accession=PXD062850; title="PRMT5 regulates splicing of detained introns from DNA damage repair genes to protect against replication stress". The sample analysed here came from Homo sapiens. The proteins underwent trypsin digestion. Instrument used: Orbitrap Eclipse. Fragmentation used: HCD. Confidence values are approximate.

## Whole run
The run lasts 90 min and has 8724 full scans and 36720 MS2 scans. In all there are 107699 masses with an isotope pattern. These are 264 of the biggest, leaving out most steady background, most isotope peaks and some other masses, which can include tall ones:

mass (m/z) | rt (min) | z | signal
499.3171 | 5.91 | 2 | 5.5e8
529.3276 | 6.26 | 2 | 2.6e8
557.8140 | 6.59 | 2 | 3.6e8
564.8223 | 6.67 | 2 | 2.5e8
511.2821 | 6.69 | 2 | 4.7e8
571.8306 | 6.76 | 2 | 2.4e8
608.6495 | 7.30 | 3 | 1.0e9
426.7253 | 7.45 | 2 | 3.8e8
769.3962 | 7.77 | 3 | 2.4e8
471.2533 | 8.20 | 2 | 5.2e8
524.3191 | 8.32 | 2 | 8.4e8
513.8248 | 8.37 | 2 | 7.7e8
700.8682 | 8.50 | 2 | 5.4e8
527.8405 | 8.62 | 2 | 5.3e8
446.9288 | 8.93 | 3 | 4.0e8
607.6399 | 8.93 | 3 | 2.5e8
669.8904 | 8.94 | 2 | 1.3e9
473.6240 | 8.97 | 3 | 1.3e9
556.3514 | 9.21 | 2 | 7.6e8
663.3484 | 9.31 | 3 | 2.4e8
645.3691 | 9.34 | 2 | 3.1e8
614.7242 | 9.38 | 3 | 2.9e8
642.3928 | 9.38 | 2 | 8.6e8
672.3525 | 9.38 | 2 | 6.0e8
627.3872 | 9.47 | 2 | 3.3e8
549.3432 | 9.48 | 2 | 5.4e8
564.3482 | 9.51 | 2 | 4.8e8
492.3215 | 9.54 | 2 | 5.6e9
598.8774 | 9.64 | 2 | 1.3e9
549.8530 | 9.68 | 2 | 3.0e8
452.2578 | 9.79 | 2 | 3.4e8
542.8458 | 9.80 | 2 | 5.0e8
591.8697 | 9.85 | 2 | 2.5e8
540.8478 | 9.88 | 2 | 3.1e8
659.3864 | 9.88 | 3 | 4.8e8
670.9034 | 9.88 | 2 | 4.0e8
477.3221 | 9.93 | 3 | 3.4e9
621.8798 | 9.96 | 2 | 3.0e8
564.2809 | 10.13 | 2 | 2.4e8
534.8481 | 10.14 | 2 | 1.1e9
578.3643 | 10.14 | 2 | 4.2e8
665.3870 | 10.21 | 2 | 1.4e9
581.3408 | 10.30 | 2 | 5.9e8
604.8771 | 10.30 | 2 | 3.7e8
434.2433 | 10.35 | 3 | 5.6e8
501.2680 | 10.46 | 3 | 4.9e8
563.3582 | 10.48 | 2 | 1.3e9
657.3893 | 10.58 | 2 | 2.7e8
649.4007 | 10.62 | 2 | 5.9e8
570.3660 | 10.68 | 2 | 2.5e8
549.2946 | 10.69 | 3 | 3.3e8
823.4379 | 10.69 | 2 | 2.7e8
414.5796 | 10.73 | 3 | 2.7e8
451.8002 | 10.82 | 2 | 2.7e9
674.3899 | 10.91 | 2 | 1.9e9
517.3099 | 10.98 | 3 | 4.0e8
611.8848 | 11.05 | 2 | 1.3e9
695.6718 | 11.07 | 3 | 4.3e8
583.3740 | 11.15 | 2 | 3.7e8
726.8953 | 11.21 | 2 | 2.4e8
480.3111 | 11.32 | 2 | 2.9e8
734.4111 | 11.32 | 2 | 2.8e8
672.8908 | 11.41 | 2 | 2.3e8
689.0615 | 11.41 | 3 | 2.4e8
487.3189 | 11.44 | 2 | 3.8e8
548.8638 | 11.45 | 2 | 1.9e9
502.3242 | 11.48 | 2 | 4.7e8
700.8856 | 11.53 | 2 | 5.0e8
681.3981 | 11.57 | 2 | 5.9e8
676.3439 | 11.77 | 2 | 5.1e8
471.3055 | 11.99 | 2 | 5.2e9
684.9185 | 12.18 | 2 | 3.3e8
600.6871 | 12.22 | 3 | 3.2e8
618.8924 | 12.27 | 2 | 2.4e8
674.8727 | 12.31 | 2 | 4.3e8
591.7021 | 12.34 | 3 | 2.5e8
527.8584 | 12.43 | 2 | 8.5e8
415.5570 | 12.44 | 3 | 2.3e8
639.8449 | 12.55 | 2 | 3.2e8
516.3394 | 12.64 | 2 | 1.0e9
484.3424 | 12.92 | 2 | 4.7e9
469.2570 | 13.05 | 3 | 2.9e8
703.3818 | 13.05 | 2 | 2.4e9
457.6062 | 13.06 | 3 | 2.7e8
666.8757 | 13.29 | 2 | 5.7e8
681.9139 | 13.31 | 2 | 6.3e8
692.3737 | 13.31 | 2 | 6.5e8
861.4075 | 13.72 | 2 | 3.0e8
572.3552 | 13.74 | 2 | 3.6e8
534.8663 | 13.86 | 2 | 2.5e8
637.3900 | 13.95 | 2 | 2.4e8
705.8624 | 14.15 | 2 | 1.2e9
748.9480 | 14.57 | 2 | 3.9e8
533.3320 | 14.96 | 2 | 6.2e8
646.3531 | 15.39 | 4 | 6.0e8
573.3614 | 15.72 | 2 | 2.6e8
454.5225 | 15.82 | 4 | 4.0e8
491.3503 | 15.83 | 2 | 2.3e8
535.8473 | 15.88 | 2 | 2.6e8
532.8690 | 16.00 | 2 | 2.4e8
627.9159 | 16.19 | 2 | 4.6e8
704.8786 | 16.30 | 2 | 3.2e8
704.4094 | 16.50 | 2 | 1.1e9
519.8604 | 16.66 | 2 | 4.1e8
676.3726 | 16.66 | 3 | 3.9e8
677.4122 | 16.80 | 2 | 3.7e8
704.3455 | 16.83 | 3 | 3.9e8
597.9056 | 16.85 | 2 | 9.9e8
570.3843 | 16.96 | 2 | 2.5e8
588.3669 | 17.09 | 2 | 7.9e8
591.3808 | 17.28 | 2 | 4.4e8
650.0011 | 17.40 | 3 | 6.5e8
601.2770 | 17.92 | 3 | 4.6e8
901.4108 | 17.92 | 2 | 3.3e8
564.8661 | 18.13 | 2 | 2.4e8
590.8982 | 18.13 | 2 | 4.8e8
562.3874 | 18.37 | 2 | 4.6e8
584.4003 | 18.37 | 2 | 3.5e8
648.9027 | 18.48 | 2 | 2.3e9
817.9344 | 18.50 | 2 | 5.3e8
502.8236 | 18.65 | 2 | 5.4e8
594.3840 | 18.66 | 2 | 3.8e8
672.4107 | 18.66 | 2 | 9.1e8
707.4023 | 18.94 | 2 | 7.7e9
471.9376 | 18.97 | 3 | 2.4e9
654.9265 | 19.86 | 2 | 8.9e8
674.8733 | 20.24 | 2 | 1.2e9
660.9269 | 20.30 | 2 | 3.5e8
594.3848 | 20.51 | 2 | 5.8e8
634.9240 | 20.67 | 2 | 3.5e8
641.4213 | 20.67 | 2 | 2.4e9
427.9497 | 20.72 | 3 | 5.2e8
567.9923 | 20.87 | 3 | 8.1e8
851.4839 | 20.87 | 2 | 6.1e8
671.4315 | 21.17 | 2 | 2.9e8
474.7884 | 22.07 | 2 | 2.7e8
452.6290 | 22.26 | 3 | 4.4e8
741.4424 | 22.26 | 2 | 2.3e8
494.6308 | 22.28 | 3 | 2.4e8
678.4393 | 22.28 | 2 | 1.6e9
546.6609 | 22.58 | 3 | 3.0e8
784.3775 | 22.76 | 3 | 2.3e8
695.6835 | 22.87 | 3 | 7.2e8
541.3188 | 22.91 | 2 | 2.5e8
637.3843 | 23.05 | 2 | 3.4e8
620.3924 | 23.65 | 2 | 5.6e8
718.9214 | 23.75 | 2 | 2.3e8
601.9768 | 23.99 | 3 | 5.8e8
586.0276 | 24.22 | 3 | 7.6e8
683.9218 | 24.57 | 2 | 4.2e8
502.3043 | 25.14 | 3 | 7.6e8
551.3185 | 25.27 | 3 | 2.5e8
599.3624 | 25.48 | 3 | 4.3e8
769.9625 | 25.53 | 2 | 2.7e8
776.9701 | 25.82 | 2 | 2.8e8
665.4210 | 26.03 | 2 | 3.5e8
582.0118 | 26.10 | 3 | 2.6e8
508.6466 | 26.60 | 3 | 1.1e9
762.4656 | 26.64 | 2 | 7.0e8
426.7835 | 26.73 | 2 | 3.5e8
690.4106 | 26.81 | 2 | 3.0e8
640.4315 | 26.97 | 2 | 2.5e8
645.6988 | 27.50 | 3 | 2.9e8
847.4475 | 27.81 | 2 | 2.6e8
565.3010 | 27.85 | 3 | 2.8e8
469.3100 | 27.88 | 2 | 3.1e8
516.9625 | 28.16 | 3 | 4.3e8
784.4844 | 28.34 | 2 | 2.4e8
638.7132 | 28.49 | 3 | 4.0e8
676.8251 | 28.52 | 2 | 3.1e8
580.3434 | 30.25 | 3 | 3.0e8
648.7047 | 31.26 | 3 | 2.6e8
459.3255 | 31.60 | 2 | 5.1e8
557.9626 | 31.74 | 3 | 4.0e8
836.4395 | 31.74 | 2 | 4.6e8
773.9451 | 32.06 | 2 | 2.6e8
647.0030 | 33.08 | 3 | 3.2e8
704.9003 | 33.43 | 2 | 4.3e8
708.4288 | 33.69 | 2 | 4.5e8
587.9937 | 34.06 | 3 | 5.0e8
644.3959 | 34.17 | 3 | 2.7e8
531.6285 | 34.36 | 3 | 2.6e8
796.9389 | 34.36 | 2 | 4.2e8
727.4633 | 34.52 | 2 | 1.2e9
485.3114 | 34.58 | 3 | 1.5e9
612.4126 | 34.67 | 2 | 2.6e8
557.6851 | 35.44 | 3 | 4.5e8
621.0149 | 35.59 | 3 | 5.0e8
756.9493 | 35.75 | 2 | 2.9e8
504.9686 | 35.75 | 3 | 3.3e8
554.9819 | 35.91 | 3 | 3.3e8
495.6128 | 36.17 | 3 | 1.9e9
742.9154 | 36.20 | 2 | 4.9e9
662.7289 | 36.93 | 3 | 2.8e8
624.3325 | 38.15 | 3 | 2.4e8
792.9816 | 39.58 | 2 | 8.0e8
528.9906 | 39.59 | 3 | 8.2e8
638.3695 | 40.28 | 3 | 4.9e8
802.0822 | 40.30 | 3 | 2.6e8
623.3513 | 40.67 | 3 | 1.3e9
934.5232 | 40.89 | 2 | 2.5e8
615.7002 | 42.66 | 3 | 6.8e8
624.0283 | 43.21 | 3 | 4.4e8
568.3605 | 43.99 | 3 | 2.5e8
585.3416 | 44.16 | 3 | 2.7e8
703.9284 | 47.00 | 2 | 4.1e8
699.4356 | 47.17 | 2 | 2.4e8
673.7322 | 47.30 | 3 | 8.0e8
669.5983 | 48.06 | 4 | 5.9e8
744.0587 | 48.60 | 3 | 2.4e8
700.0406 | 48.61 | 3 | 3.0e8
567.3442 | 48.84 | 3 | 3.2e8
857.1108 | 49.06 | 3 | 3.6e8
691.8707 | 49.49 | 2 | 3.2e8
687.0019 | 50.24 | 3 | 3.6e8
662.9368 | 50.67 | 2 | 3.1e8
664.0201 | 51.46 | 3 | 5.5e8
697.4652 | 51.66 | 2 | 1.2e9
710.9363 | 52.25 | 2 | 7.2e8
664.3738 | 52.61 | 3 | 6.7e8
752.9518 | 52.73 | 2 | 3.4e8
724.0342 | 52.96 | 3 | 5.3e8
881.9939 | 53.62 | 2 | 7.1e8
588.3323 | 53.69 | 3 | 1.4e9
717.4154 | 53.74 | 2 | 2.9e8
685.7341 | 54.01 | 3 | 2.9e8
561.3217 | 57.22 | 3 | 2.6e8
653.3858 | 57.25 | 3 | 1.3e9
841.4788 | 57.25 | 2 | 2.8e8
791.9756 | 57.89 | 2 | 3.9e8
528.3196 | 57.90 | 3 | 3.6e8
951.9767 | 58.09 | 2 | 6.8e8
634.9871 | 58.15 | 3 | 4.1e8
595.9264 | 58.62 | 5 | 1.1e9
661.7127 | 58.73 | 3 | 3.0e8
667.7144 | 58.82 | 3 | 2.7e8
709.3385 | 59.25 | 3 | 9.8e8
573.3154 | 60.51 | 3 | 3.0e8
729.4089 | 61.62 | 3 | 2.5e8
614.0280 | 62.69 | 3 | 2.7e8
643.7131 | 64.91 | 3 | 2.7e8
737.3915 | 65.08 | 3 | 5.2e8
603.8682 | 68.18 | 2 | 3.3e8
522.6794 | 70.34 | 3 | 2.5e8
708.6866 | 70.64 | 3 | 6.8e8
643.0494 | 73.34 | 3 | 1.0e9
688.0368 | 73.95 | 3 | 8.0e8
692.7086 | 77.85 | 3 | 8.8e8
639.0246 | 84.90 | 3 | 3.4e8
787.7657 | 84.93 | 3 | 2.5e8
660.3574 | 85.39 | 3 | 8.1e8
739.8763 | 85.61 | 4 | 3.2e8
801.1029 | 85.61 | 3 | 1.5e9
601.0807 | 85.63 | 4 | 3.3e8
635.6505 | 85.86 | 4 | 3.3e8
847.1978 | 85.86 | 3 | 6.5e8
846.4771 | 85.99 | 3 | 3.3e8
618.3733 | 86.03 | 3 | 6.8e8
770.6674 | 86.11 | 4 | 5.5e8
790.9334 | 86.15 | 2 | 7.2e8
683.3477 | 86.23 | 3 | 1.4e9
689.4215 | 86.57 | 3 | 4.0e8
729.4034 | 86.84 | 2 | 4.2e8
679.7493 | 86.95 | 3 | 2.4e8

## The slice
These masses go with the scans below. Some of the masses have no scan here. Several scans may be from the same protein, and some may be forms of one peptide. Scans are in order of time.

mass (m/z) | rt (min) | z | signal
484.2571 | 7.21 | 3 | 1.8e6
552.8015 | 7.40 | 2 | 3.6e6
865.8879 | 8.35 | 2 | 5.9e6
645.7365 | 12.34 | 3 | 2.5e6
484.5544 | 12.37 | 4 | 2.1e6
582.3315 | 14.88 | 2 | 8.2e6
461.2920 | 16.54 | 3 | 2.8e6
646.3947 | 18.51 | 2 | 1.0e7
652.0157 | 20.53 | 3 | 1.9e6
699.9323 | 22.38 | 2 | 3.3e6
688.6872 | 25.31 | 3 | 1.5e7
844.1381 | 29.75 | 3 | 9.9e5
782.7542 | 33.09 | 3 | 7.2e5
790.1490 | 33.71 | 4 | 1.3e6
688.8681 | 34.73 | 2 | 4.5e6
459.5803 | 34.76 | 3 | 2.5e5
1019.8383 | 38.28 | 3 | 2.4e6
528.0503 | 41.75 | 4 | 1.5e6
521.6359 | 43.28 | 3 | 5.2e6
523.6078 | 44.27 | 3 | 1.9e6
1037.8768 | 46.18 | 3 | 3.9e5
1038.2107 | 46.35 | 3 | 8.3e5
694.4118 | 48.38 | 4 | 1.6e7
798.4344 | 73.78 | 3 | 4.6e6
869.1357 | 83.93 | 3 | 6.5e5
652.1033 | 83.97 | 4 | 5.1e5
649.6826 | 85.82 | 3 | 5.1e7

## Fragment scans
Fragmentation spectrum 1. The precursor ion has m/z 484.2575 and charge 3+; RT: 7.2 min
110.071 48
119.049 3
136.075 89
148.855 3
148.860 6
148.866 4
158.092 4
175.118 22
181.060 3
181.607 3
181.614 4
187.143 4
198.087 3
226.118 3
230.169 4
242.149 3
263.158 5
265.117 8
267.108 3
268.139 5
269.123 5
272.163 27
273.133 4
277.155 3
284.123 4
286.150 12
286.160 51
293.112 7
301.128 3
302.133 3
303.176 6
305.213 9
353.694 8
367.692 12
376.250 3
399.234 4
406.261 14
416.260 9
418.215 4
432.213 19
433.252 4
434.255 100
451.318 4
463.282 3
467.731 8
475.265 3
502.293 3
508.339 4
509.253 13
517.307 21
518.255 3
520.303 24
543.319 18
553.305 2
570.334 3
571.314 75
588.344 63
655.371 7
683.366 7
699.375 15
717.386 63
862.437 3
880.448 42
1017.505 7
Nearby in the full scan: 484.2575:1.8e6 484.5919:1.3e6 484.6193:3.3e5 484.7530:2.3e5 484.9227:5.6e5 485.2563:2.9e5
Peak annotations: 175.12 (y(1) +R); 303.18 (y(2) +Q); 416.26 (y(3) +I); 517.31 (y(4) +T); 588.34 (y(5) +A); 717.39 (y(6) +E); 880.45 (y(7) +Y); 1017.51 (y(8) +H); 509.25 (y(8)^2); 434.26 (b(1) +[+304.2071]-E); 571.31 (b(2) +H); 286.16 (b(2)^2); 367.69 (b(3)^2 +Y); 432.21 (b(4)^2 +E); 467.73 (b(5)^2 +A); 518.26 (b(6)^2 +T); 158.09 (y(1)-NH3); 286.15 (y(2)-NH3); 399.23 (y(3)-NH3); 570.33 (y(5)-H2O); 699.38 (y(6)-H2O); 862.44 (y(7)-H2O); 553.31 (b(2)-H2O); 277.16 (b(2)-H2O^2); 406.26 (a(1)); 543.32 (a(2)); 242.15 (internal-IQ); 265.12 (internal-YE-CO); 273.13 (internal-HY-CO); 284.12 (internal-EAT-H2O); 293.11 (internal-YE); 301.13 (internal-HY); 302.13 (internal-EAT); 110.07 (imm. H); 136.08 (imm. Y); 305.21 (cleaved tag)
Best match: [+304.2071]-EHYEATIQR - near certain
From: Centrosomal protein of 131 kDa (CEP131, Q9UPN4)

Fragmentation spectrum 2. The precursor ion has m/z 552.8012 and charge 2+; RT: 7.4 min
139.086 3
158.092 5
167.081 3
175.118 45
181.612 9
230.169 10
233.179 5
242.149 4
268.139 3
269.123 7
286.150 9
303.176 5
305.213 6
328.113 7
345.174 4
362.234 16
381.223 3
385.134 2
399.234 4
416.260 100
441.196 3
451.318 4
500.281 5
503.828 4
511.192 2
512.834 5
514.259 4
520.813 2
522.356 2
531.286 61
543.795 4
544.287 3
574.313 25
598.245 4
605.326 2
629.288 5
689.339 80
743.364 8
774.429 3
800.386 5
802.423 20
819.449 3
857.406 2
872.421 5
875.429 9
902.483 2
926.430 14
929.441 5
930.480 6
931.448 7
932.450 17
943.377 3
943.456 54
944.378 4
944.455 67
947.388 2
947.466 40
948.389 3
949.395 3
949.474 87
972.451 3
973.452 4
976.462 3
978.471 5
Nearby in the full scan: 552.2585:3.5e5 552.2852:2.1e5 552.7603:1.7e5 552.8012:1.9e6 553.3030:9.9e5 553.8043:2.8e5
Peak annotations: 175.12 (y(1) +R); 303.18 (y(2) +Q); 416.26 (y(3) +L); 531.29 (y(4) +D); 743.36 (y(6) +PD); 362.23 (b(1) +[+304.2071]-G); 574.31 (b(3) +PD); 689.34 (b(4) +D); 802.42 (b(5) +L); 930.48 (b(6) +Q); 158.09 (y(1)-NH3); 286.15 (y(2)-NH3); 399.23 (y(3)-NH3); 514.26 (y(4)-NH3); 629.29 (y(5)-NH3); 774.43 (a(5)); 902.48 (a(6)); 543.80 (parent-H2O^2); 544.29 (parent-NH3^2); 242.15 (internal-LQ); 328.11 (internal-PDD); 441.20 (internal-PDDL); 305.21 (cleaved tag)
Best match: [+304.2071]-GPDDLQR - near certain
From: NAD(+) hydrolase SARM1 (SARM1, Q6SZW1)

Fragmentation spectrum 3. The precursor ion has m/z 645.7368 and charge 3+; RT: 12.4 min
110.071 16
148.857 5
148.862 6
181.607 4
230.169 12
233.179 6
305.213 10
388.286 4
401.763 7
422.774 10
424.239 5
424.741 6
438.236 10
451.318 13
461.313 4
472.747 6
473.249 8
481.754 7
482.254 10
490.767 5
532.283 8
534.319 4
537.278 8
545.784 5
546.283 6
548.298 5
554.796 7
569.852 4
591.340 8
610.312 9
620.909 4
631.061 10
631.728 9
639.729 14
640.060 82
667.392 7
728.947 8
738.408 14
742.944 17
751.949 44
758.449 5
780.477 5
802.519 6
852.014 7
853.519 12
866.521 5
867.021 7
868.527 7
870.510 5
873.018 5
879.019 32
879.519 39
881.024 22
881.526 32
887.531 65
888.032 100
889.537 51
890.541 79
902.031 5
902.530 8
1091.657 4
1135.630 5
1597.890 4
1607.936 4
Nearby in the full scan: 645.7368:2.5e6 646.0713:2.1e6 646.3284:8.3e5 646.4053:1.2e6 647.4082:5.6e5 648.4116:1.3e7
Peak annotations: 451.32 (y(1) +K[+304.2071]); 667.39 (y(3) +SE); 780.48 (y(4) +L); 881.53 (y(5) +T); 1091.66 (y(7) +PL); 461.31 (b(1) +[+304.2071]-R); 422.77 (b(4)^2 +LNR); 742.94 (b(10)^2); 728.95 (y(10)-H2O^2); 569.85 (b(7)-NH3^2); 639.73 (parent-H2O^3); 640.06 (parent-NH3^3); 305.21 (cleaved tag)
Best match: [+304.2071]-RLNRPLTLSEK[+304.2071] - near certain
From: Aconitate hydratase, mitochondrial (ACO2, Q99798)

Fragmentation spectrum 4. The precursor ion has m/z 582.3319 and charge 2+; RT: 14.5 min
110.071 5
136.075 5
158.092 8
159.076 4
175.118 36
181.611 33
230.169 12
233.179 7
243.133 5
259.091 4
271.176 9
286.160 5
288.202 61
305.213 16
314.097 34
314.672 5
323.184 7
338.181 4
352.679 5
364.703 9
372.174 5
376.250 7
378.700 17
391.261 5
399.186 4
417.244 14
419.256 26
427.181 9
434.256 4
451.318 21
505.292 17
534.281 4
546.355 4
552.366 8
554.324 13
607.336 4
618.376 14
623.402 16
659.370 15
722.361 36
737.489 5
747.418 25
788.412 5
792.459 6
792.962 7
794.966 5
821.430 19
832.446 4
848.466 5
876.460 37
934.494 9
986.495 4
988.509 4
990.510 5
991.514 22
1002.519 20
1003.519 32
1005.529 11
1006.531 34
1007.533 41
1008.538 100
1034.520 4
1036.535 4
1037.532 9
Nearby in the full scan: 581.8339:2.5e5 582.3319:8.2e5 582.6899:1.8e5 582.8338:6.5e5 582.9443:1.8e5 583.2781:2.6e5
Peak annotations: 175.12 (y(1) +R); 288.20 (y(2) +L); 417.24 (y(3) +E); 659.37 (y(5) +LE); 788.41 (y(6) +E); 376.25 (b(1) +[+304.2071]-A); 505.29 (b(2) +E); 618.38 (b(3) +L); 747.42 (b(4) +E); 876.46 (b(5) +E); 158.09 (y(1)-NH3); 271.18 (y(2)-NH3); 848.47 (a(5)); 372.17 (internal-ELE); 305.21 (cleaved tag)
Best match: [+304.2071]-AELEELR - very likely; or [+304.2071]-AEIEELR - long shot
Mass alone cannot separate the I and L versions.
From: Centrosomal protein of 131 kDa (CEP131, Q9UPN4) (or a close relative)

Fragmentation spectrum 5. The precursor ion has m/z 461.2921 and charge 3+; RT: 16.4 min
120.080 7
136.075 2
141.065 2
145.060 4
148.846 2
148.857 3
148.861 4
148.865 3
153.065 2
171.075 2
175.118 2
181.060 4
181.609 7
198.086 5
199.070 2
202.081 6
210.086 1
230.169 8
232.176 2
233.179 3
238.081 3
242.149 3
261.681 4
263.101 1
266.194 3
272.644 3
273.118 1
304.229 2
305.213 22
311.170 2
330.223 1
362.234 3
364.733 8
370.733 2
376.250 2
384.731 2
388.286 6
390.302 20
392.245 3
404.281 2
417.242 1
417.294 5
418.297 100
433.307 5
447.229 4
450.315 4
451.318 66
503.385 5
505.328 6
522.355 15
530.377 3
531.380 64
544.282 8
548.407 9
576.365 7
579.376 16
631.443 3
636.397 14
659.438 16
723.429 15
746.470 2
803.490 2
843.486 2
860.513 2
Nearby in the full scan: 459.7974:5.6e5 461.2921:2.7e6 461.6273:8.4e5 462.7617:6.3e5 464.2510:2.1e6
Peak annotations: 451.32 (y(1) +K[+304.2071]); 522.36 (y(2) +A); 261.68 (y(2)^2); 579.38 (y(3) +G); 636.40 (y(4) +G); 723.43 (y(5) +S); 418.30 (b(1) +[+304.2071]-L); 531.38 (b(2) +L); 659.44 (b(3) +Q); 746.47 (b(4) +S); 803.49 (b(5) +G); 860.51 (b(6) +G); 433.31 (y(1)-H2O); 505.33 (y(2)-NH3); 417.24 (y(6)-H2O^2); 843.49 (b(6)-NH3); 390.30 (a(1)); 503.39 (a(2)); 631.44 (a(3)); 145.06 (internal-SG); 202.08 (internal-SGG); 242.15 (internal-LQ); 273.12 (internal-QSG); 305.21 (cleaved tag)
Best match: [+304.2071]-LLQSGGAK[+304.2071] - near certain
From: DNA topoisomerase 2-binding protein 1 (TOPBP1, Q92547)

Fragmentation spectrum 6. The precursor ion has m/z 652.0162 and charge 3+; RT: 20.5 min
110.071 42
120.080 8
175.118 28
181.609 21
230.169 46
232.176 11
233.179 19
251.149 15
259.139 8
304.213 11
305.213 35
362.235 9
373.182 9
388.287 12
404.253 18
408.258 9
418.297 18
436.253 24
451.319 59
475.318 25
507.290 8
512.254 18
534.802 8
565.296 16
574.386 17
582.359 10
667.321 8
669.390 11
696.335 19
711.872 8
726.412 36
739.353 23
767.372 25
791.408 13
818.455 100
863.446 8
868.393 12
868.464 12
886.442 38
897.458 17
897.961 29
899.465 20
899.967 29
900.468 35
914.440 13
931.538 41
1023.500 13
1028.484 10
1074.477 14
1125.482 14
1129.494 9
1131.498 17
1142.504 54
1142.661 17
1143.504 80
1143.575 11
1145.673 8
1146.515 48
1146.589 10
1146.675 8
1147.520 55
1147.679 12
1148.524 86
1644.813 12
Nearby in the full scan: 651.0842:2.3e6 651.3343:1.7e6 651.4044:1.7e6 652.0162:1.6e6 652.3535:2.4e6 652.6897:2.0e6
Peak annotations: 451.32 (y(1) +K[+304.2071]); 582.36 (y(2) +M); 669.39 (y(3) +S); 726.41 (y(4) +G); 886.44 (y(5) +C[+57.0215]); 1023.50 (y(6) +H); 512.25 (y(6)^2); 362.24 (b(1) +[+304.2071]-G); 475.32 (b(2) +I); 574.39 (b(3) +V); 818.46 (b(5) +ED); 931.54 (b(6) +I); 534.80 (b(7)^2 +H); 110.07 (imm. H); 305.21 (cleaved tag)
Best match: [+304.2071]-GIVEDIHC[+57.0215]GSMK[+304.2071] - near certain
From: SWI/SNF-related matrix-associated actin-dependent regulator of chromatin subfamily A member 2 (SMARCA2, P51531)

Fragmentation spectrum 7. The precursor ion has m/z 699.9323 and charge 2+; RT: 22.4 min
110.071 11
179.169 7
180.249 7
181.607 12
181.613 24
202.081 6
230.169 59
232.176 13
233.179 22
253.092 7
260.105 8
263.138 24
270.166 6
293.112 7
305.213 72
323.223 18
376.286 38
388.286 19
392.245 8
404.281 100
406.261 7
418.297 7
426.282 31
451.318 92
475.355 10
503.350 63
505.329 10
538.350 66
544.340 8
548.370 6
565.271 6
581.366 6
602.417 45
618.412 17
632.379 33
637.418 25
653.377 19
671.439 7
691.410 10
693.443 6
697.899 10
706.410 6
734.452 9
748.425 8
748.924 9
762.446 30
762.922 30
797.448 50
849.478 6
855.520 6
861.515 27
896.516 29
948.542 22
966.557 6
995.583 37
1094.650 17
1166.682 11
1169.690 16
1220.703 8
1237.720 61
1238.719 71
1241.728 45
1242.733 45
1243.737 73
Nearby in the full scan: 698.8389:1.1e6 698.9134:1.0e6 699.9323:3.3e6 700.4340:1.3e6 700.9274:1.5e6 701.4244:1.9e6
Peak annotations: 451.32 (y(1) +K[+304.2071]); 538.35 (y(2) +S); 637.42 (y(3) +V); 797.45 (y(4) +C[+57.0215]); 896.52 (y(5) +V); 995.58 (y(6) +V); 404.28 (b(1) +[+304.2071]-V); 503.35 (b(2) +V); 602.42 (b(3) +V); 762.45 (b(4) +C[+57.0215]); 861.52 (b(5) +V); 948.54 (b(6) +S); 376.29 (a(1)); 475.36 (a(2)); 734.45 (a(4)); 260.11 (internal-VC[+57.0215]); 305.21 (cleaved tag)
Best match: [+304.2071]-VVVC[+57.0215]VSK[+304.2071] - near certain
From: DNA topoisomerase 2-binding protein 1 (TOPBP1, Q92547)

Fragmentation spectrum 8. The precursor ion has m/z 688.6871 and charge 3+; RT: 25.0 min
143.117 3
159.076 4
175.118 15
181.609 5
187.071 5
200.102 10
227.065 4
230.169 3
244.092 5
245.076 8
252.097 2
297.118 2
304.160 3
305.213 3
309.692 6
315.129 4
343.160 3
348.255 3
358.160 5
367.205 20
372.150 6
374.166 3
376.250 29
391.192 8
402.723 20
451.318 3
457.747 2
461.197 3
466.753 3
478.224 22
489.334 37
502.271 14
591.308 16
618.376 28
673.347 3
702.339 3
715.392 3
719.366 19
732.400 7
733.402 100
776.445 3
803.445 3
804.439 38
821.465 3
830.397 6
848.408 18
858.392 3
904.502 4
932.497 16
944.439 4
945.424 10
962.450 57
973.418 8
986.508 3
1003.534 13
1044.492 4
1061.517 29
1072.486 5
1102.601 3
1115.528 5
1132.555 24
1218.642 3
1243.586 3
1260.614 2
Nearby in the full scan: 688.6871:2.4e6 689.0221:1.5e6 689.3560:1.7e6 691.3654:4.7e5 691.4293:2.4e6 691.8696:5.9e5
Peak annotations: 175.12 (y(1) +R); 304.16 (y(2) +E); 391.19 (y(3) +S); 478.22 (y(4) +S); 591.31 (y(5) +L); 719.37 (y(6) +Q); 848.41 (y(7) +E); 962.45 (y(8) +N); 1061.52 (y(9) +V); 1132.56 (y(10) +A); 1260.61 (y(11) +Q); 376.25 (b(1) +[+304.2071]-A); 489.33 (b(2) +L); 618.38 (b(3) +E); 733.40 (b(4) +D); 804.44 (b(5) +A); 932.50 (b(6) +Q); 1003.53 (b(7) +A); 1102.60 (b(8) +V); 374.17 (y(3)-NH3); 461.20 (y(4)-NH3); 702.34 (y(6)-NH3); 830.40 (y(7)-H2O); 944.44 (y(8)-H2O); 945.42 (y(8)-NH3); 1044.49 (y(9)-NH3); 1115.53 (y(10)-NH3); 1243.59 (y(11)-NH3); 715.39 (b(4)-H2O); 986.51 (b(7)-NH3); 348.26 (a(1)); 776.45 (a(5)); 904.50 (a(6)); 159.08 (internal-DA-CO); 187.07 (internal-DA); 200.10 (internal-AQ); 227.07 (internal-ED-H2O); 244.09 (internal-NE); 245.08 (internal-ED); 315.13 (internal-DAQ); 343.16 (internal-VNE); 358.16 (internal-LED); 372.15 (internal-NEQ); 305.21 (cleaved tag)
Best match: [+304.2071]-ALEDAQAVNEQLSSER - near certain
From: Centrosomal protein of 131 kDa (CEP131, Q9UPN4)

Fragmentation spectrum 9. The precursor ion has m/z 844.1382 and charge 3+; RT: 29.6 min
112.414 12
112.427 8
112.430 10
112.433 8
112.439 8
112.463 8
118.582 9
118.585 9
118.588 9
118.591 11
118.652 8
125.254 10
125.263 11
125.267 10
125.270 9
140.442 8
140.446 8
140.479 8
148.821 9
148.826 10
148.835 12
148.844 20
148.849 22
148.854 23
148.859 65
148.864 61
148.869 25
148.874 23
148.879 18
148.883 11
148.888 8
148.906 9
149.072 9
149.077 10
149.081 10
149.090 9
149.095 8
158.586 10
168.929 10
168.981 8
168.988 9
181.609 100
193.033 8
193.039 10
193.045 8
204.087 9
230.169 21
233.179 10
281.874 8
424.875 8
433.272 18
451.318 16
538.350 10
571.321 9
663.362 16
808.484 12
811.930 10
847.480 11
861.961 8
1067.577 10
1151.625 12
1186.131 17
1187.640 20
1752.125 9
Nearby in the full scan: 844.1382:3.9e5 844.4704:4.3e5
Peak annotations: none
Best match: unidentified

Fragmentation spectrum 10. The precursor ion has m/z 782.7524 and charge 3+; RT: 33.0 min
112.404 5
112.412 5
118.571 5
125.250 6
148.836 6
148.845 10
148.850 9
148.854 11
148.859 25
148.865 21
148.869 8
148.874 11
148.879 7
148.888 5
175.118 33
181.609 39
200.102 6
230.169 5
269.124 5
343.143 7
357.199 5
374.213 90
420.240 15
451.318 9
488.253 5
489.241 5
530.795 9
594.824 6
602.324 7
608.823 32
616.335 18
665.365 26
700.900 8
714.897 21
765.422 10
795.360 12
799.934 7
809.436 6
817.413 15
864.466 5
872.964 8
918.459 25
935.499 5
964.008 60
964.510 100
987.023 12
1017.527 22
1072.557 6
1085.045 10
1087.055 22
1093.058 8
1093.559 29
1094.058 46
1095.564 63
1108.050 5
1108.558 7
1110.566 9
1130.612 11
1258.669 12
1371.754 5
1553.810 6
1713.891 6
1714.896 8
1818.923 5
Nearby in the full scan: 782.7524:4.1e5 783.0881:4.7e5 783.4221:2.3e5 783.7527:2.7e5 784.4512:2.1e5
Peak annotations: 175.12 (y(1) +R); 374.21 (y(3) +AQ); 489.24 (y(4) +D); 602.32 (y(5) +I); 817.41 (y(7) +SQ); 918.46 (y(8) +T); 1017.53 (y(9) +V); 1130.61 (y(10) +L); 1258.67 (y(11) +Q); 1371.75 (y(12) +I); 1713.89 (y(15) +PMN); 935.50 (y(16)^2 +R); 964.01 (y(17)^2 +G); 420.24 (b(1) +[+304.2071]-D); 488.25 (b(6)^2); 608.82 (b(8)^2 +IQ); 665.37 (b(9)^2 +L); 714.90 (b(10)^2 +V); 765.42 (b(11)^2 +T); 872.96 (b(13)^2 +SQ); 987.02 (b(15)^2 +ID); 616.34 (b(3)-NH3); 357.20 (b(4)-NH3^2); 799.93 (b(12)-H2O^2); 200.10 (internal-AQ); 343.14 (internal-PMN); 964.51 (y(17)^2 isotope); 1714.90 (y(15) isotope)
Best match: [+304.2071]-DGRPMNIQLVTSQIDAQR - near certain
From: THO complex subunit 4 (ALYREF, Q86V81)

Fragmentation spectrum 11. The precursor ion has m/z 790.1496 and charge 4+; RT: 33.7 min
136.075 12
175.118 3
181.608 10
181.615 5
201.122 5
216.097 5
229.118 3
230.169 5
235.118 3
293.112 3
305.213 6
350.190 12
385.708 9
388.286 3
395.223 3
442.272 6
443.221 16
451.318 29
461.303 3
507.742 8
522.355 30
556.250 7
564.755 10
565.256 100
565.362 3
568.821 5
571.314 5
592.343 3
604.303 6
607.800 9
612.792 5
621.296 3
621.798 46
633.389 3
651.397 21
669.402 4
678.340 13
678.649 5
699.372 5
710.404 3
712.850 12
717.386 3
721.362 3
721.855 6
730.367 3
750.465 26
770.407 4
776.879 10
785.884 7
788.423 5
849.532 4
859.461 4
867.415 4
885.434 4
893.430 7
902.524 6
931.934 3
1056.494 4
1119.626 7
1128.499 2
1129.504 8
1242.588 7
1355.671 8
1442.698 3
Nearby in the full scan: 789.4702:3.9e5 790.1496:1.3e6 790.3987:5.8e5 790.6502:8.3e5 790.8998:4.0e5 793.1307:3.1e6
Peak annotations: 451.32 (y(1) +K[+304.2071]); 522.36 (y(2) +A); 651.40 (y(3) +E); 750.47 (y(4) +V); 849.53 (y(5) +V); 442.27 (b(1) +[+304.2071]-H); 571.31 (b(2) +E); 699.37 (b(3) +Q); 350.19 (b(3)^2); 770.41 (b(4) +A); 385.71 (b(4)^2); 885.43 (b(5) +D); 443.22 (b(5)^2); 507.74 (b(6)^2 +E); 1129.50 (b(7) +D); 565.26 (b(7)^2); 1242.59 (b(8) +L); 621.80 (b(8)^2); 1355.67 (b(9) +L); 678.34 (b(9)^2); 1442.70 (b(10) +S); 721.86 (b(10)^2); 785.88 (b(11)^2 +Q); 867.42 (b(12)^2 +Y); 931.93 (b(13)^2 +E); 633.39 (y(3)-H2O); 556.25 (b(7)-H2O^2); 612.79 (b(8)-H2O^2); 712.85 (b(10)-H2O^2); 776.88 (b(11)-H2O^2); 201.12 (internal-LS); 216.10 (internal-SQ); 229.12 (internal-DL); 293.11 (internal-YE); 136.08 (imm. Y); 305.21 (cleaved tag)
Best match: [+304.2071]-HEQADEDLLSQYENGSSTVVEAK[+304.2071] - near certain
From: DNA topoisomerase 2-binding protein 1 (TOPBP1, Q92547)

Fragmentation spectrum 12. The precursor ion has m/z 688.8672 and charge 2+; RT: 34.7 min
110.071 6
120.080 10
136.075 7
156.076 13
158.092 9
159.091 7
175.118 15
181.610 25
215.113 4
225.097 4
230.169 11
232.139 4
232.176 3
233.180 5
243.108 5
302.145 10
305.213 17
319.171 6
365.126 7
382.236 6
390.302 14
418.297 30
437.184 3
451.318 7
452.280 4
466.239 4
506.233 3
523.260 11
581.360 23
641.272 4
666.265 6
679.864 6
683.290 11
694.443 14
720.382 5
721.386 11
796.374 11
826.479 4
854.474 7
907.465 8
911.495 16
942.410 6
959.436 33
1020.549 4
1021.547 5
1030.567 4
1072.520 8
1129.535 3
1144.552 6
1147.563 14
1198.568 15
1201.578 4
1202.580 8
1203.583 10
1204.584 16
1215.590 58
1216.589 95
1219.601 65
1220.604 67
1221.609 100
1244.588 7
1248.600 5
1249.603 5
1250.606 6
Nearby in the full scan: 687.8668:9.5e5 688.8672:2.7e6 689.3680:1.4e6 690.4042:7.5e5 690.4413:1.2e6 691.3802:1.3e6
Peak annotations: 175.12 (y(1) +R); 232.14 (y(2) +G); 319.17 (y(3) +S); 466.24 (y(4) +F); 523.26 (y(5) +G); 683.29 (y(6) +C[+57.0215]); 796.37 (y(7) +L); 959.44 (y(8) +Y); 418.30 (b(1) +[+304.2071]-I); 581.36 (b(2) +Y); 694.44 (b(3) +L); 854.47 (b(4) +C[+57.0215]); 911.50 (b(5) +G); 158.09 (y(1)-NH3); 215.11 (y(2)-NH3); 302.15 (y(3)-NH3); 506.23 (y(5)-NH3); 666.27 (y(6)-NH3); 942.41 (y(8)-NH3); 390.30 (a(1)); 826.48 (a(4)); 679.86 (parent-H2O^2); 365.13 (internal-C[+57.0215]GF); 437.18 (internal-YLC[+57.0215]); 120.08 (imm. F); 136.08 (imm. Y); 305.21 (cleaved tag)
Best match: [+304.2071]-IYLC[+57.0215]GFSGR - near certain
From: DNA topoisomerase 2-binding protein 1 (TOPBP1, Q92547)

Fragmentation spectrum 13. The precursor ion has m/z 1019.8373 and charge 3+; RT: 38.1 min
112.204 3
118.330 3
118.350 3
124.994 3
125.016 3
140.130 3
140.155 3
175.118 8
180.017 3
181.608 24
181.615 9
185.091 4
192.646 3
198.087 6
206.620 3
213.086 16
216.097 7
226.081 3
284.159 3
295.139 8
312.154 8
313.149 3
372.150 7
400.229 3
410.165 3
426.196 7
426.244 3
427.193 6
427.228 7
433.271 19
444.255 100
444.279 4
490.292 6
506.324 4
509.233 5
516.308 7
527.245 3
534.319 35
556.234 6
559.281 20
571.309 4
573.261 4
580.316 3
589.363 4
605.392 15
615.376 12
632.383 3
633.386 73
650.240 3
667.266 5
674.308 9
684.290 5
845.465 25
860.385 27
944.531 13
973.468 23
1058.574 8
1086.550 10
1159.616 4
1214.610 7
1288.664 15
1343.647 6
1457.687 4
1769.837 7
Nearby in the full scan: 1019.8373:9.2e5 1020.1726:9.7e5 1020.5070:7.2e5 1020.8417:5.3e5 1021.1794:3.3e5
Peak annotations: 175.12 (y(1) +R); 444.26 (y(4) +PTA); 559.28 (y(5) +D); 674.31 (y(6) +D); 860.39 (y(7) +W); 973.47 (y(8) +I); 1086.55 (y(9) +I); 1214.61 (y(10) +Q); 1343.65 (y(11) +E); 1457.69 (y(12) +N); 1769.84 (y(15) +PSQ); 433.27 (b(1) +[+304.2071]-Q); 534.32 (b(2) +T); 633.39 (b(3) +V); 845.47 (b(5) +PD); 944.53 (b(6) +V); 1058.57 (b(7) +N); 1159.62 (b(8) +T); 1288.66 (b(9) +E); 426.24 (y(4)-H2O); 427.23 (y(4)-NH3); 516.31 (b(2)-H2O); 615.38 (b(3)-H2O); 506.32 (a(2)); 605.39 (a(3)); 185.09 (internal-PS); 198.09 (internal-NT-H2O); 213.09 (internal-PD); 216.10 (internal-NT); 295.14 (internal-PSQ-H2O); 312.15 (internal-VPD); 313.15 (internal-PSQ); 372.15 (internal-QNE); 426.20 (internal-PDVN); 427.19 (internal-PSQN); 527.25 (internal-PDVNT); 556.23 (internal-PSQNE); 684.29 (internal-PSQNEQ)
Best match: [+304.2071]-QTVPDVNTEPSQNEQIIWDDPTAR - near certain
From: DNA topoisomerase 2-binding protein 1 (TOPBP1, Q92547)

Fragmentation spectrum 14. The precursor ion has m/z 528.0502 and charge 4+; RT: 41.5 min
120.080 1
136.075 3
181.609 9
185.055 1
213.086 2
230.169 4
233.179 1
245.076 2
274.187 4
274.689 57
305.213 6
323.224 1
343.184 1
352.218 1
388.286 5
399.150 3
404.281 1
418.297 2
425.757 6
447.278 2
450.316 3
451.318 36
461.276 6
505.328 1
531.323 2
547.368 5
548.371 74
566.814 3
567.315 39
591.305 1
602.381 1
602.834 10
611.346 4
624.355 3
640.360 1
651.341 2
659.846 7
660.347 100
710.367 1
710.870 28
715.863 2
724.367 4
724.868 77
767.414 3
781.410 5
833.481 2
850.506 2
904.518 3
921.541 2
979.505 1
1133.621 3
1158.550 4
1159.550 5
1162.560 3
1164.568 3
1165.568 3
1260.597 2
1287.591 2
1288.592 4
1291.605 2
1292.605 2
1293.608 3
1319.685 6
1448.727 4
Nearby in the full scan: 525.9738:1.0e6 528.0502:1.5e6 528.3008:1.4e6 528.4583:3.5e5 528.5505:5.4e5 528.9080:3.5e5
Peak annotations: 451.32 (y(1) +K[+304.2071]); 548.37 (y(2) +P); 274.69 (y(2)^2); 850.51 (b(4)); 425.76 (b(4)^2); 921.54 (b(5) +A); 461.28 (b(5)^2); 1133.62 (b(7) +PD); 567.32 (b(7)^2); 602.83 (b(8)^2 +A); 1319.69 (b(9) +D); 660.35 (b(9)^2); 1448.73 (b(10) +E); 724.87 (b(10)^2); 781.41 (b(11)^2 +L); 833.48 (b(4)-NH3); 904.52 (b(5)-NH3); 651.34 (b(9)-H2O^2); 715.86 (b(10)-H2O^2); 213.09 (internal-PD); 245.08 (internal-DE); 399.15 (internal-PDAD); 120.08 (imm. F); 305.21 (cleaved tag)
Best match: [+304.2071]-FRLEAPDADELPK[+304.2071] - near certain
From: Aconitate hydratase, mitochondrial (ACO2, Q99798)

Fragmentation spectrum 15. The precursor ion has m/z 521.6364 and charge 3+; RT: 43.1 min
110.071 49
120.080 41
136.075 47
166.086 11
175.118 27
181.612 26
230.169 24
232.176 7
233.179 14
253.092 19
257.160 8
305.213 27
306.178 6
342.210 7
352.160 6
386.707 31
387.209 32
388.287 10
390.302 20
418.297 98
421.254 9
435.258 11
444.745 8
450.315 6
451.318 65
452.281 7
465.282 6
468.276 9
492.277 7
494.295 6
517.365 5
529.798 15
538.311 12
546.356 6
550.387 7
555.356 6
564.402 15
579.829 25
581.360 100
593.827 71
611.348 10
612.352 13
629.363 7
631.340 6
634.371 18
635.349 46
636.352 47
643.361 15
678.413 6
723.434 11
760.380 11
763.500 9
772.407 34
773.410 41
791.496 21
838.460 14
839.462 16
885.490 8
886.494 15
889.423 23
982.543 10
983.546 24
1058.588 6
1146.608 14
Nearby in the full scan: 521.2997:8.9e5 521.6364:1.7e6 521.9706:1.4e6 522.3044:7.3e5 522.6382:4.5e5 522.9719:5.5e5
Peak annotations: none
Best match: no confident match

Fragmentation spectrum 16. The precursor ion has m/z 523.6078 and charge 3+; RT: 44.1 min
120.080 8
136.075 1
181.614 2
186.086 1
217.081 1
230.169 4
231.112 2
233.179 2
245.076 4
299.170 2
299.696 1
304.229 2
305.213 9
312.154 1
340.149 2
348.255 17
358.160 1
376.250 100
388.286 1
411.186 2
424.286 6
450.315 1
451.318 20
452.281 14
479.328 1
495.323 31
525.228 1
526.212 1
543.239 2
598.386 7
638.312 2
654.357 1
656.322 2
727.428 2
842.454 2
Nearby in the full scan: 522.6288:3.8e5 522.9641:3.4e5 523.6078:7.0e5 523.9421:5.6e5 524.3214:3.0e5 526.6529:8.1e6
Peak annotations: 451.32 (y(1) +K[+304.2071]); 598.39 (y(2) +F); 299.70 (y(2)^2); 727.43 (y(3) +E); 842.45 (y(4) +D); 245.08 (b(2) +ED); 358.16 (b(3) +I); 543.24 (b(5) +AN); 656.32 (b(6) +L); 654.36 (y(9)-NH3^2); 340.15 (b(3)-H2O); 411.19 (b(4)-H2O); 525.23 (b(5)-H2O); 526.21 (b(5)-NH3); 638.31 (b(6)-H2O); 217.08 (a(2)); 299.17 (internal-IAN); 120.08 (imm. F); 305.21 (cleaved tag)
Best match: EDIANLADEFK[+304.2071] - near certain
From: Aconitate hydratase, mitochondrial (ACO2, Q99798)

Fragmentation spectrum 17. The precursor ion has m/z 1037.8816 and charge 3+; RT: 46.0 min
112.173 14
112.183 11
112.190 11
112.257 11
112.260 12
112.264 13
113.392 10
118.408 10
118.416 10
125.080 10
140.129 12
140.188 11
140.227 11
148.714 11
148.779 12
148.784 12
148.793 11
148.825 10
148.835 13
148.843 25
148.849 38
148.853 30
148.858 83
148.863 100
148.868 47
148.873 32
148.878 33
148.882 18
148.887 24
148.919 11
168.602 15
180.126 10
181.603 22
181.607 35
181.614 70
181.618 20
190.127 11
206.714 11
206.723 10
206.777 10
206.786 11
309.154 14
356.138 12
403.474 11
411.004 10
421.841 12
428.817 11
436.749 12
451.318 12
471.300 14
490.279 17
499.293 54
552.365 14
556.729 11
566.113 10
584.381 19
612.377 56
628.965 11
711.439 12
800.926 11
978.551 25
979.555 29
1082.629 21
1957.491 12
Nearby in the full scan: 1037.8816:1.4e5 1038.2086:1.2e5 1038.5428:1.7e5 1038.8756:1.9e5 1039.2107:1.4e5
Peak annotations: 451.32 (y(1) +K[+304.2071]); 552.37 (y(2) +T); 978.55 (y(7)); 499.29 (b(2) +[+304.2071]-GH); 612.38 (b(3) +I); 436.75 (b(5)^2 +PY); 1082.63 (b(7) +PL); 471.30 (a(2)); 584.38 (a(3)); 979.56 (y(7) isotope)
Best match: [+304.2071]-GHIPYPLPPNYSYGLC[+57.0215]PGNGTTK[+304.2071] - very likely
From: Equilibrative nucleobase transporter 1 (SLC43A3, Q8NBI5)

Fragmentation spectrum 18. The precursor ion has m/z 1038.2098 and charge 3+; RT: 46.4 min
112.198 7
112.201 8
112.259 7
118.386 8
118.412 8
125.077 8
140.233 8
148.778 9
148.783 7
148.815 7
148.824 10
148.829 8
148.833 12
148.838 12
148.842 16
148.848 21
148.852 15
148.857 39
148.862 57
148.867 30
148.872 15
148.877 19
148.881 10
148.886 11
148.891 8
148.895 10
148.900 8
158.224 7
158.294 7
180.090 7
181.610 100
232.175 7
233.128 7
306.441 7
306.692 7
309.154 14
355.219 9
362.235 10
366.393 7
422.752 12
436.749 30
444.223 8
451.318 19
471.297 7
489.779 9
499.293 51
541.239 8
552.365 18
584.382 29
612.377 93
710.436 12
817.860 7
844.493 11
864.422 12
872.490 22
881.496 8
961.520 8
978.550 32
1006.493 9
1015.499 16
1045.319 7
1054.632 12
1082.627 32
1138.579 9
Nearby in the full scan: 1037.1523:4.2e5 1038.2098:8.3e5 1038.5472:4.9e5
Peak annotations: 451.32 (y(1) +K[+304.2071]); 552.37 (y(2) +T); 710.44 (y(4) +GT); 881.50 (y(6) +GN); 978.55 (y(7) +P); 489.78 (y(7)^2); 1138.58 (y(8) +C[+57.0215]); 1015.50 (y(16)^2); 362.24 (b(1) +[+304.2071]-G); 499.29 (b(2) +H); 612.38 (b(3) +I); 306.69 (b(3)^2); 355.22 (b(4)^2 +P); 872.49 (b(5) +Y); 436.75 (b(5)^2); 1082.63 (b(7) +PL); 961.52 (y(7)-NH3); 1006.49 (y(16)-H2O^2); 471.30 (a(2)); 584.38 (a(3)); 844.49 (a(5)); 1054.63 (a(7)); 309.15 (internal-PPN)
Best match: [+304.2071]-GHIPYPLPPNYSYGLC[+57.0215]PGNGTTK[+304.2071] with an M+1 precursor - near certain
From: Equilibrative nucleobase transporter 1 (SLC43A3, Q8NBI5)

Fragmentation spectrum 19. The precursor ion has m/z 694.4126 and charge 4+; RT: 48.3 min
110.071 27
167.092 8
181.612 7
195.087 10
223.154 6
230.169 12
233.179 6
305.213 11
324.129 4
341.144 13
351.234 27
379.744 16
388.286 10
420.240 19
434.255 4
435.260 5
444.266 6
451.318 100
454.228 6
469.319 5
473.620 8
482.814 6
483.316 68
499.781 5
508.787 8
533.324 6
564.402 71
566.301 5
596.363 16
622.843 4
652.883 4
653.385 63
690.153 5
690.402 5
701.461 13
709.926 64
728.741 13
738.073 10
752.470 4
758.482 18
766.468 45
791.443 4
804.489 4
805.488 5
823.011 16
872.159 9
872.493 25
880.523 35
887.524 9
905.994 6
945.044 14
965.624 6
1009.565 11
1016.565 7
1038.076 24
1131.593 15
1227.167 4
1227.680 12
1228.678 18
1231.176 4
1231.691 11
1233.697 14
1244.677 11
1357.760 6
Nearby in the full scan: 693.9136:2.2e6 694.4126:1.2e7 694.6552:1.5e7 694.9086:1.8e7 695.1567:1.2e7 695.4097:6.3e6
Peak annotations: 451.32 (y(1) +K[+304.2071]); 564.40 (y(2) +I); 701.46 (y(3) +H); 351.23 (y(3)^2); 758.48 (y(4) +G); 379.74 (y(4)^2); 420.24 (b(1) +[+304.2071]-D); 533.32 (b(2) +I); 965.62 (b(3) +K[+304.2071]); 483.32 (b(3)^2); 690.15 (parent-NH3^4); 110.07 (imm. H); 305.21 (cleaved tag); 690.40 (parent-NH3^4 isotope)
Best match: [+304.2071]-DIK[+304.2071]PDNILIDRDGHIK[+304.2071] - very likely
From: Serine/threonine-protein kinase LATS1 (LATS1, O95835)

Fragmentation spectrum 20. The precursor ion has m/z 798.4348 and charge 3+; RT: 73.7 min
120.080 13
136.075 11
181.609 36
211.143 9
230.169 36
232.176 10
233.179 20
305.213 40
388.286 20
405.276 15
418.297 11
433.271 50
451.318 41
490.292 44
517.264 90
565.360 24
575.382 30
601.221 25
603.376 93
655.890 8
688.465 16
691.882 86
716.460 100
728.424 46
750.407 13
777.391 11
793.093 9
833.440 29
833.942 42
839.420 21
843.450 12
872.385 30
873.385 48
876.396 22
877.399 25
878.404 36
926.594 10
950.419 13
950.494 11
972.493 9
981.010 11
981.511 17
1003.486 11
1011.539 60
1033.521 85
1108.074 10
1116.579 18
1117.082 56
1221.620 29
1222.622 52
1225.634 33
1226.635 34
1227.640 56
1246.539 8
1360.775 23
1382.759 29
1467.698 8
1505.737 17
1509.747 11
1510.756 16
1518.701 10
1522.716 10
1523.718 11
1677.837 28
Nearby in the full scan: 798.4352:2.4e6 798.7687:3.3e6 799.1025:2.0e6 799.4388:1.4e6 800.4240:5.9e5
Peak annotations: 451.32 (y(1) +K[+304.2071]); 565.36 (y(2) +N); 728.42 (y(3) +Y); 843.45 (y(4) +D); 1011.54 (y(6) +PA); 1467.70 (y(10)); 1677.84 (y(12) +PL); 839.42 (y(12)^2); 981.01 (y(15)^2 +GLL); 433.27 (b(1) +[+304.2071]-Q); 490.29 (b(2) +G); 603.38 (b(3) +L); 716.46 (b(4) +L); 926.59 (b(6) +PL); 1382.76 (b(10)); 972.49 (y(15)-NH3^2); 405.28 (a(1)); 575.38 (a(3)); 688.47 (a(4)); 120.08 (imm. F); 136.08 (imm. Y); 305.21 (cleaved tag); 981.51 (y(15)^2 isotope)
Best match: [+304.2071]-QGLLPLTFADPADYNK[+304.2071] with a sodium ion in place of a proton (+21.982 Da) (unlocalised) - very likely
From: Aconitate hydratase, mitochondrial (ACO2, Q99798)

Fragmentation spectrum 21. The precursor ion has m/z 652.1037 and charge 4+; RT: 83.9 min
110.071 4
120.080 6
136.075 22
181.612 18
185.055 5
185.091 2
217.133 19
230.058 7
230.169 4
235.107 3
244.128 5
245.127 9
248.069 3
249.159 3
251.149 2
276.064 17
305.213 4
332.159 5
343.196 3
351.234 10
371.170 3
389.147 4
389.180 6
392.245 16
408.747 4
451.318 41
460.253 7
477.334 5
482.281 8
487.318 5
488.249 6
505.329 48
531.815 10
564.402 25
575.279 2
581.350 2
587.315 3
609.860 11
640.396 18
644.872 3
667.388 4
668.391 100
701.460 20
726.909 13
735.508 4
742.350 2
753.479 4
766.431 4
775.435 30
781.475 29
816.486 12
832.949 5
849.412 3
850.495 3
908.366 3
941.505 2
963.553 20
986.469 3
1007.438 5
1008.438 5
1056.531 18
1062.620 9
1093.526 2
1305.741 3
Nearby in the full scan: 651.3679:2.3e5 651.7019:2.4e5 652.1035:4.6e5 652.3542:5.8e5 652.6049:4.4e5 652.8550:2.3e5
Peak annotations: 451.32 (y(1) +K[+304.2071]); 564.40 (y(2) +L); 701.46 (y(3) +H); 351.23 (y(3)^2); 816.49 (y(4) +D); 408.75 (y(4)^2); 963.55 (y(5) +F); 482.28 (y(5)^2); 1062.62 (y(6) +V); 531.82 (y(6)^2); 581.35 (y(7)^2 +V); 609.86 (y(8)^2 +G); 1305.74 (y(9) +S); 726.91 (y(10)^2 +F); 775.44 (y(11)^2 +P); 832.95 (y(12)^2 +D); 392.25 (b(1) +[+304.2071]-S); 505.33 (b(2) +L); 668.39 (b(3) +Y); 781.48 (b(4) +I); 941.51 (b(5) +C[+57.0215]); 1056.53 (b(6) +D); 766.43 (y(11)-H2O^2); 487.32 (b(2)-H2O); 477.33 (a(2)); 640.40 (a(3)); 753.48 (a(4)); 217.13 (internal-PF-CO); 235.11 (internal-FS); 244.13 (internal-SGV); 245.13 (internal-PF); 248.07 (internal-C[+57.0215]D-CO); 251.15 (internal-HL); 276.06 (internal-C[+57.0215]D); 332.16 (internal-PFS); 343.20 (internal-SGVV); 389.15 (internal-IC[+57.0215]D); 389.18 (internal-PFSG); 488.25 (internal-PFSGV); 587.32 (internal-PFSGVV); 110.07 (imm. H); 120.08 (imm. F); 136.08 (imm. Y); 305.21 (cleaved tag)
Best match: [+304.2071]-SLYIC[+57.0215]DPFSGVVFDHLK[+304.2071] - near certain
From: DNA topoisomerase 2-binding protein 1 (TOPBP1, Q92547)

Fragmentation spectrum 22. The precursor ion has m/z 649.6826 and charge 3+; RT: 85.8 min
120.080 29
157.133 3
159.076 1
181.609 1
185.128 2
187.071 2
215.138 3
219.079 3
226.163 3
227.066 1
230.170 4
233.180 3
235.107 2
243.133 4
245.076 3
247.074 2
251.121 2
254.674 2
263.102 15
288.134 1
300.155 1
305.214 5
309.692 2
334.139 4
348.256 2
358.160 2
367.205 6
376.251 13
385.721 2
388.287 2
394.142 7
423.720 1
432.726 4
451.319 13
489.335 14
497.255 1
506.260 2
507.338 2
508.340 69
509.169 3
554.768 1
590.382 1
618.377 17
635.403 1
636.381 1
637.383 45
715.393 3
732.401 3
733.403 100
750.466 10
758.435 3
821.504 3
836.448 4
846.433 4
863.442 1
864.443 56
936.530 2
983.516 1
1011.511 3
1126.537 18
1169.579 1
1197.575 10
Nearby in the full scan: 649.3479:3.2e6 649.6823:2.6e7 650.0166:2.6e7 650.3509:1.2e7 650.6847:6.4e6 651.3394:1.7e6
Peak annotations: 451.32 (y(1) +K[+304.2071]); 226.16 (y(1)^2); 508.34 (y(2) +G); 254.67 (y(2)^2); 637.38 (y(3) +E); 750.47 (y(4) +L); 821.50 (y(5) +A); 936.53 (y(6) +D); 376.25 (b(1) +[+304.2071]-A); 489.34 (b(2) +L); 618.38 (b(3) +E); 733.40 (b(4) +D); 864.44 (b(5) +M); 1011.51 (b(6) +F); 1126.54 (b(7) +D); 1197.58 (b(8) +A); 715.39 (b(4)-H2O); 846.43 (b(5)-H2O); 348.26 (a(1)); 590.38 (a(3)); 836.45 (a(5)); 983.52 (a(6)); 1169.58 (a(8)); 157.13 (internal-AL-CO); 159.08 (internal-DA-CO); 185.13 (internal-AL); 187.07 (internal-DA); 215.14 (internal-LE-CO); 219.08 (internal-DM-CO); 227.07 (internal-ED-H2O); 235.11 (internal-FD-CO); 243.13 (internal-LE); 245.08 (internal-ED); 247.07 (internal-DM); 263.10 (internal-FD); 300.16 (internal-DAL); 334.14 (internal-FDA); 358.16 (internal-LED); 394.14 (internal-DMF); 509.17 (internal-DMFD); 120.08 (imm. F); 305.21 (cleaved tag)
Best match: [+304.2071]-ALEDMFDALEGK[+304.2071] - near certain
From: Carnitine O-palmitoyltransferase 2, mitochondrial (CPT2, P23786)

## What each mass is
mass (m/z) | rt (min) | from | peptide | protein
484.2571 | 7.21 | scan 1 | [+304.2071]-EHYEATIQR | CEP131
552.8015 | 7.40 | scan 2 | [+304.2071]-GPDDLQR | SARM1
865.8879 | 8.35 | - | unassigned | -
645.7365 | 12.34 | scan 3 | [+304.2071]-RLNRPLTLSEK[+304.2071] | ACO2
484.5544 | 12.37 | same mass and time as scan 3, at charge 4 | [+304.2071]-RLNRPLTLSEK[+304.2071] | ACO2
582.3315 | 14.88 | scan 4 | [+304.2071]-AELEELR | CEP131 (or a close relative)
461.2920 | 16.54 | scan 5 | [+304.2071]-LLQSGGAK[+304.2071] | TOPBP1
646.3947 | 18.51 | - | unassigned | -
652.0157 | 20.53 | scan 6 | [+304.2071]-GIVEDIHC[+57.0215]GSMK[+304.2071] | SMARCA2
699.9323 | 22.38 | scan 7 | [+304.2071]-VVVC[+57.0215]VSK[+304.2071] | TOPBP1
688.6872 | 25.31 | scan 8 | [+304.2071]-ALEDAQAVNEQLSSER | CEP131
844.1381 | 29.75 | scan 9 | unassigned | -
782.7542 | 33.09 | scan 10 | [+304.2071]-DGRPMNIQLVTSQIDAQR | ALYREF
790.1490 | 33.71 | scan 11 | [+304.2071]-HEQADEDLLSQYENGSSTVVEAK[+304.2071] | TOPBP1
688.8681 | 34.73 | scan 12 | [+304.2071]-IYLC[+57.0215]GFSGR | TOPBP1
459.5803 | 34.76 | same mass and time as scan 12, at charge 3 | [+304.2071]-IYLC[+57.0215]GFSGR | TOPBP1
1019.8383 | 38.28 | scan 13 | [+304.2071]-QTVPDVNTEPSQNEQIIWDDPTAR | TOPBP1
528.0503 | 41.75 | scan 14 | [+304.2071]-FRLEAPDADELPK[+304.2071] | ACO2
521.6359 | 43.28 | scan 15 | unassigned | -
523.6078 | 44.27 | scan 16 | EDIANLADEFK[+304.2071] | ACO2
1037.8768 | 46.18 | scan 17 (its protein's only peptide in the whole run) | [+304.2071]-GHIPYPLPPNYSYGLC[+57.0215]PGNGTTK[+304.2071] | SLC43A3 (rests on one peptide)
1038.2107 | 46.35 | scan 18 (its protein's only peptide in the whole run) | [+304.2071]-GHIPYPLPPNYSYGLC[+57.0215]PGNGTTK[+304.2071] with an M+1 precursor | SLC43A3 (rests on one peptide)
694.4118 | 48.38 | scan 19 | [+304.2071]-DIK[+304.2071]PDNILIDRDGHIK[+304.2071] | LATS1
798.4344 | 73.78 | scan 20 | [+304.2071]-QGLLPLTFADPADYNK[+304.2071] with a sodium ion in place of a proton (+21.982 Da); the site is not settled | ACO2
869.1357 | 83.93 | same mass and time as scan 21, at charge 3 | [+304.2071]-SLYIC[+57.0215]DPFSGVVFDHLK[+304.2071] | TOPBP1
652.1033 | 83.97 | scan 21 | [+304.2071]-SLYIC[+57.0215]DPFSGVVFDHLK[+304.2071] | TOPBP1
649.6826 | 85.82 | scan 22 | [+304.2071]-ALEDMFDALEGK[+304.2071] | CPT2

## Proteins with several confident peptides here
- Scans 1, 4 and 8: 3 peptides of Centrosomal protein of 131 kDa (CEP131, Q9UPN4). These scans cover residues 621-629, 816-822 and 978-993 of its 1083 residues. 1 of the peptides could also come from a close relative.
- Scans 3, 14, 16 and 20: 4 peptides of Aconitate hydratase, mitochondrial (ACO2, Q99798). These scans cover residues 58-68, 313-323, 522-534 and 702-717 of its 780 residues.
- Scans 5, 7, 11, 12, 13 and 21: 6 peptides of DNA topoisomerase 2-binding protein 1 (TOPBP1, Q92547). These scans cover residues 56-72, 364-372, 483-505, 908-914, 1128-1151 and 1414-1421 of its 1522 residues.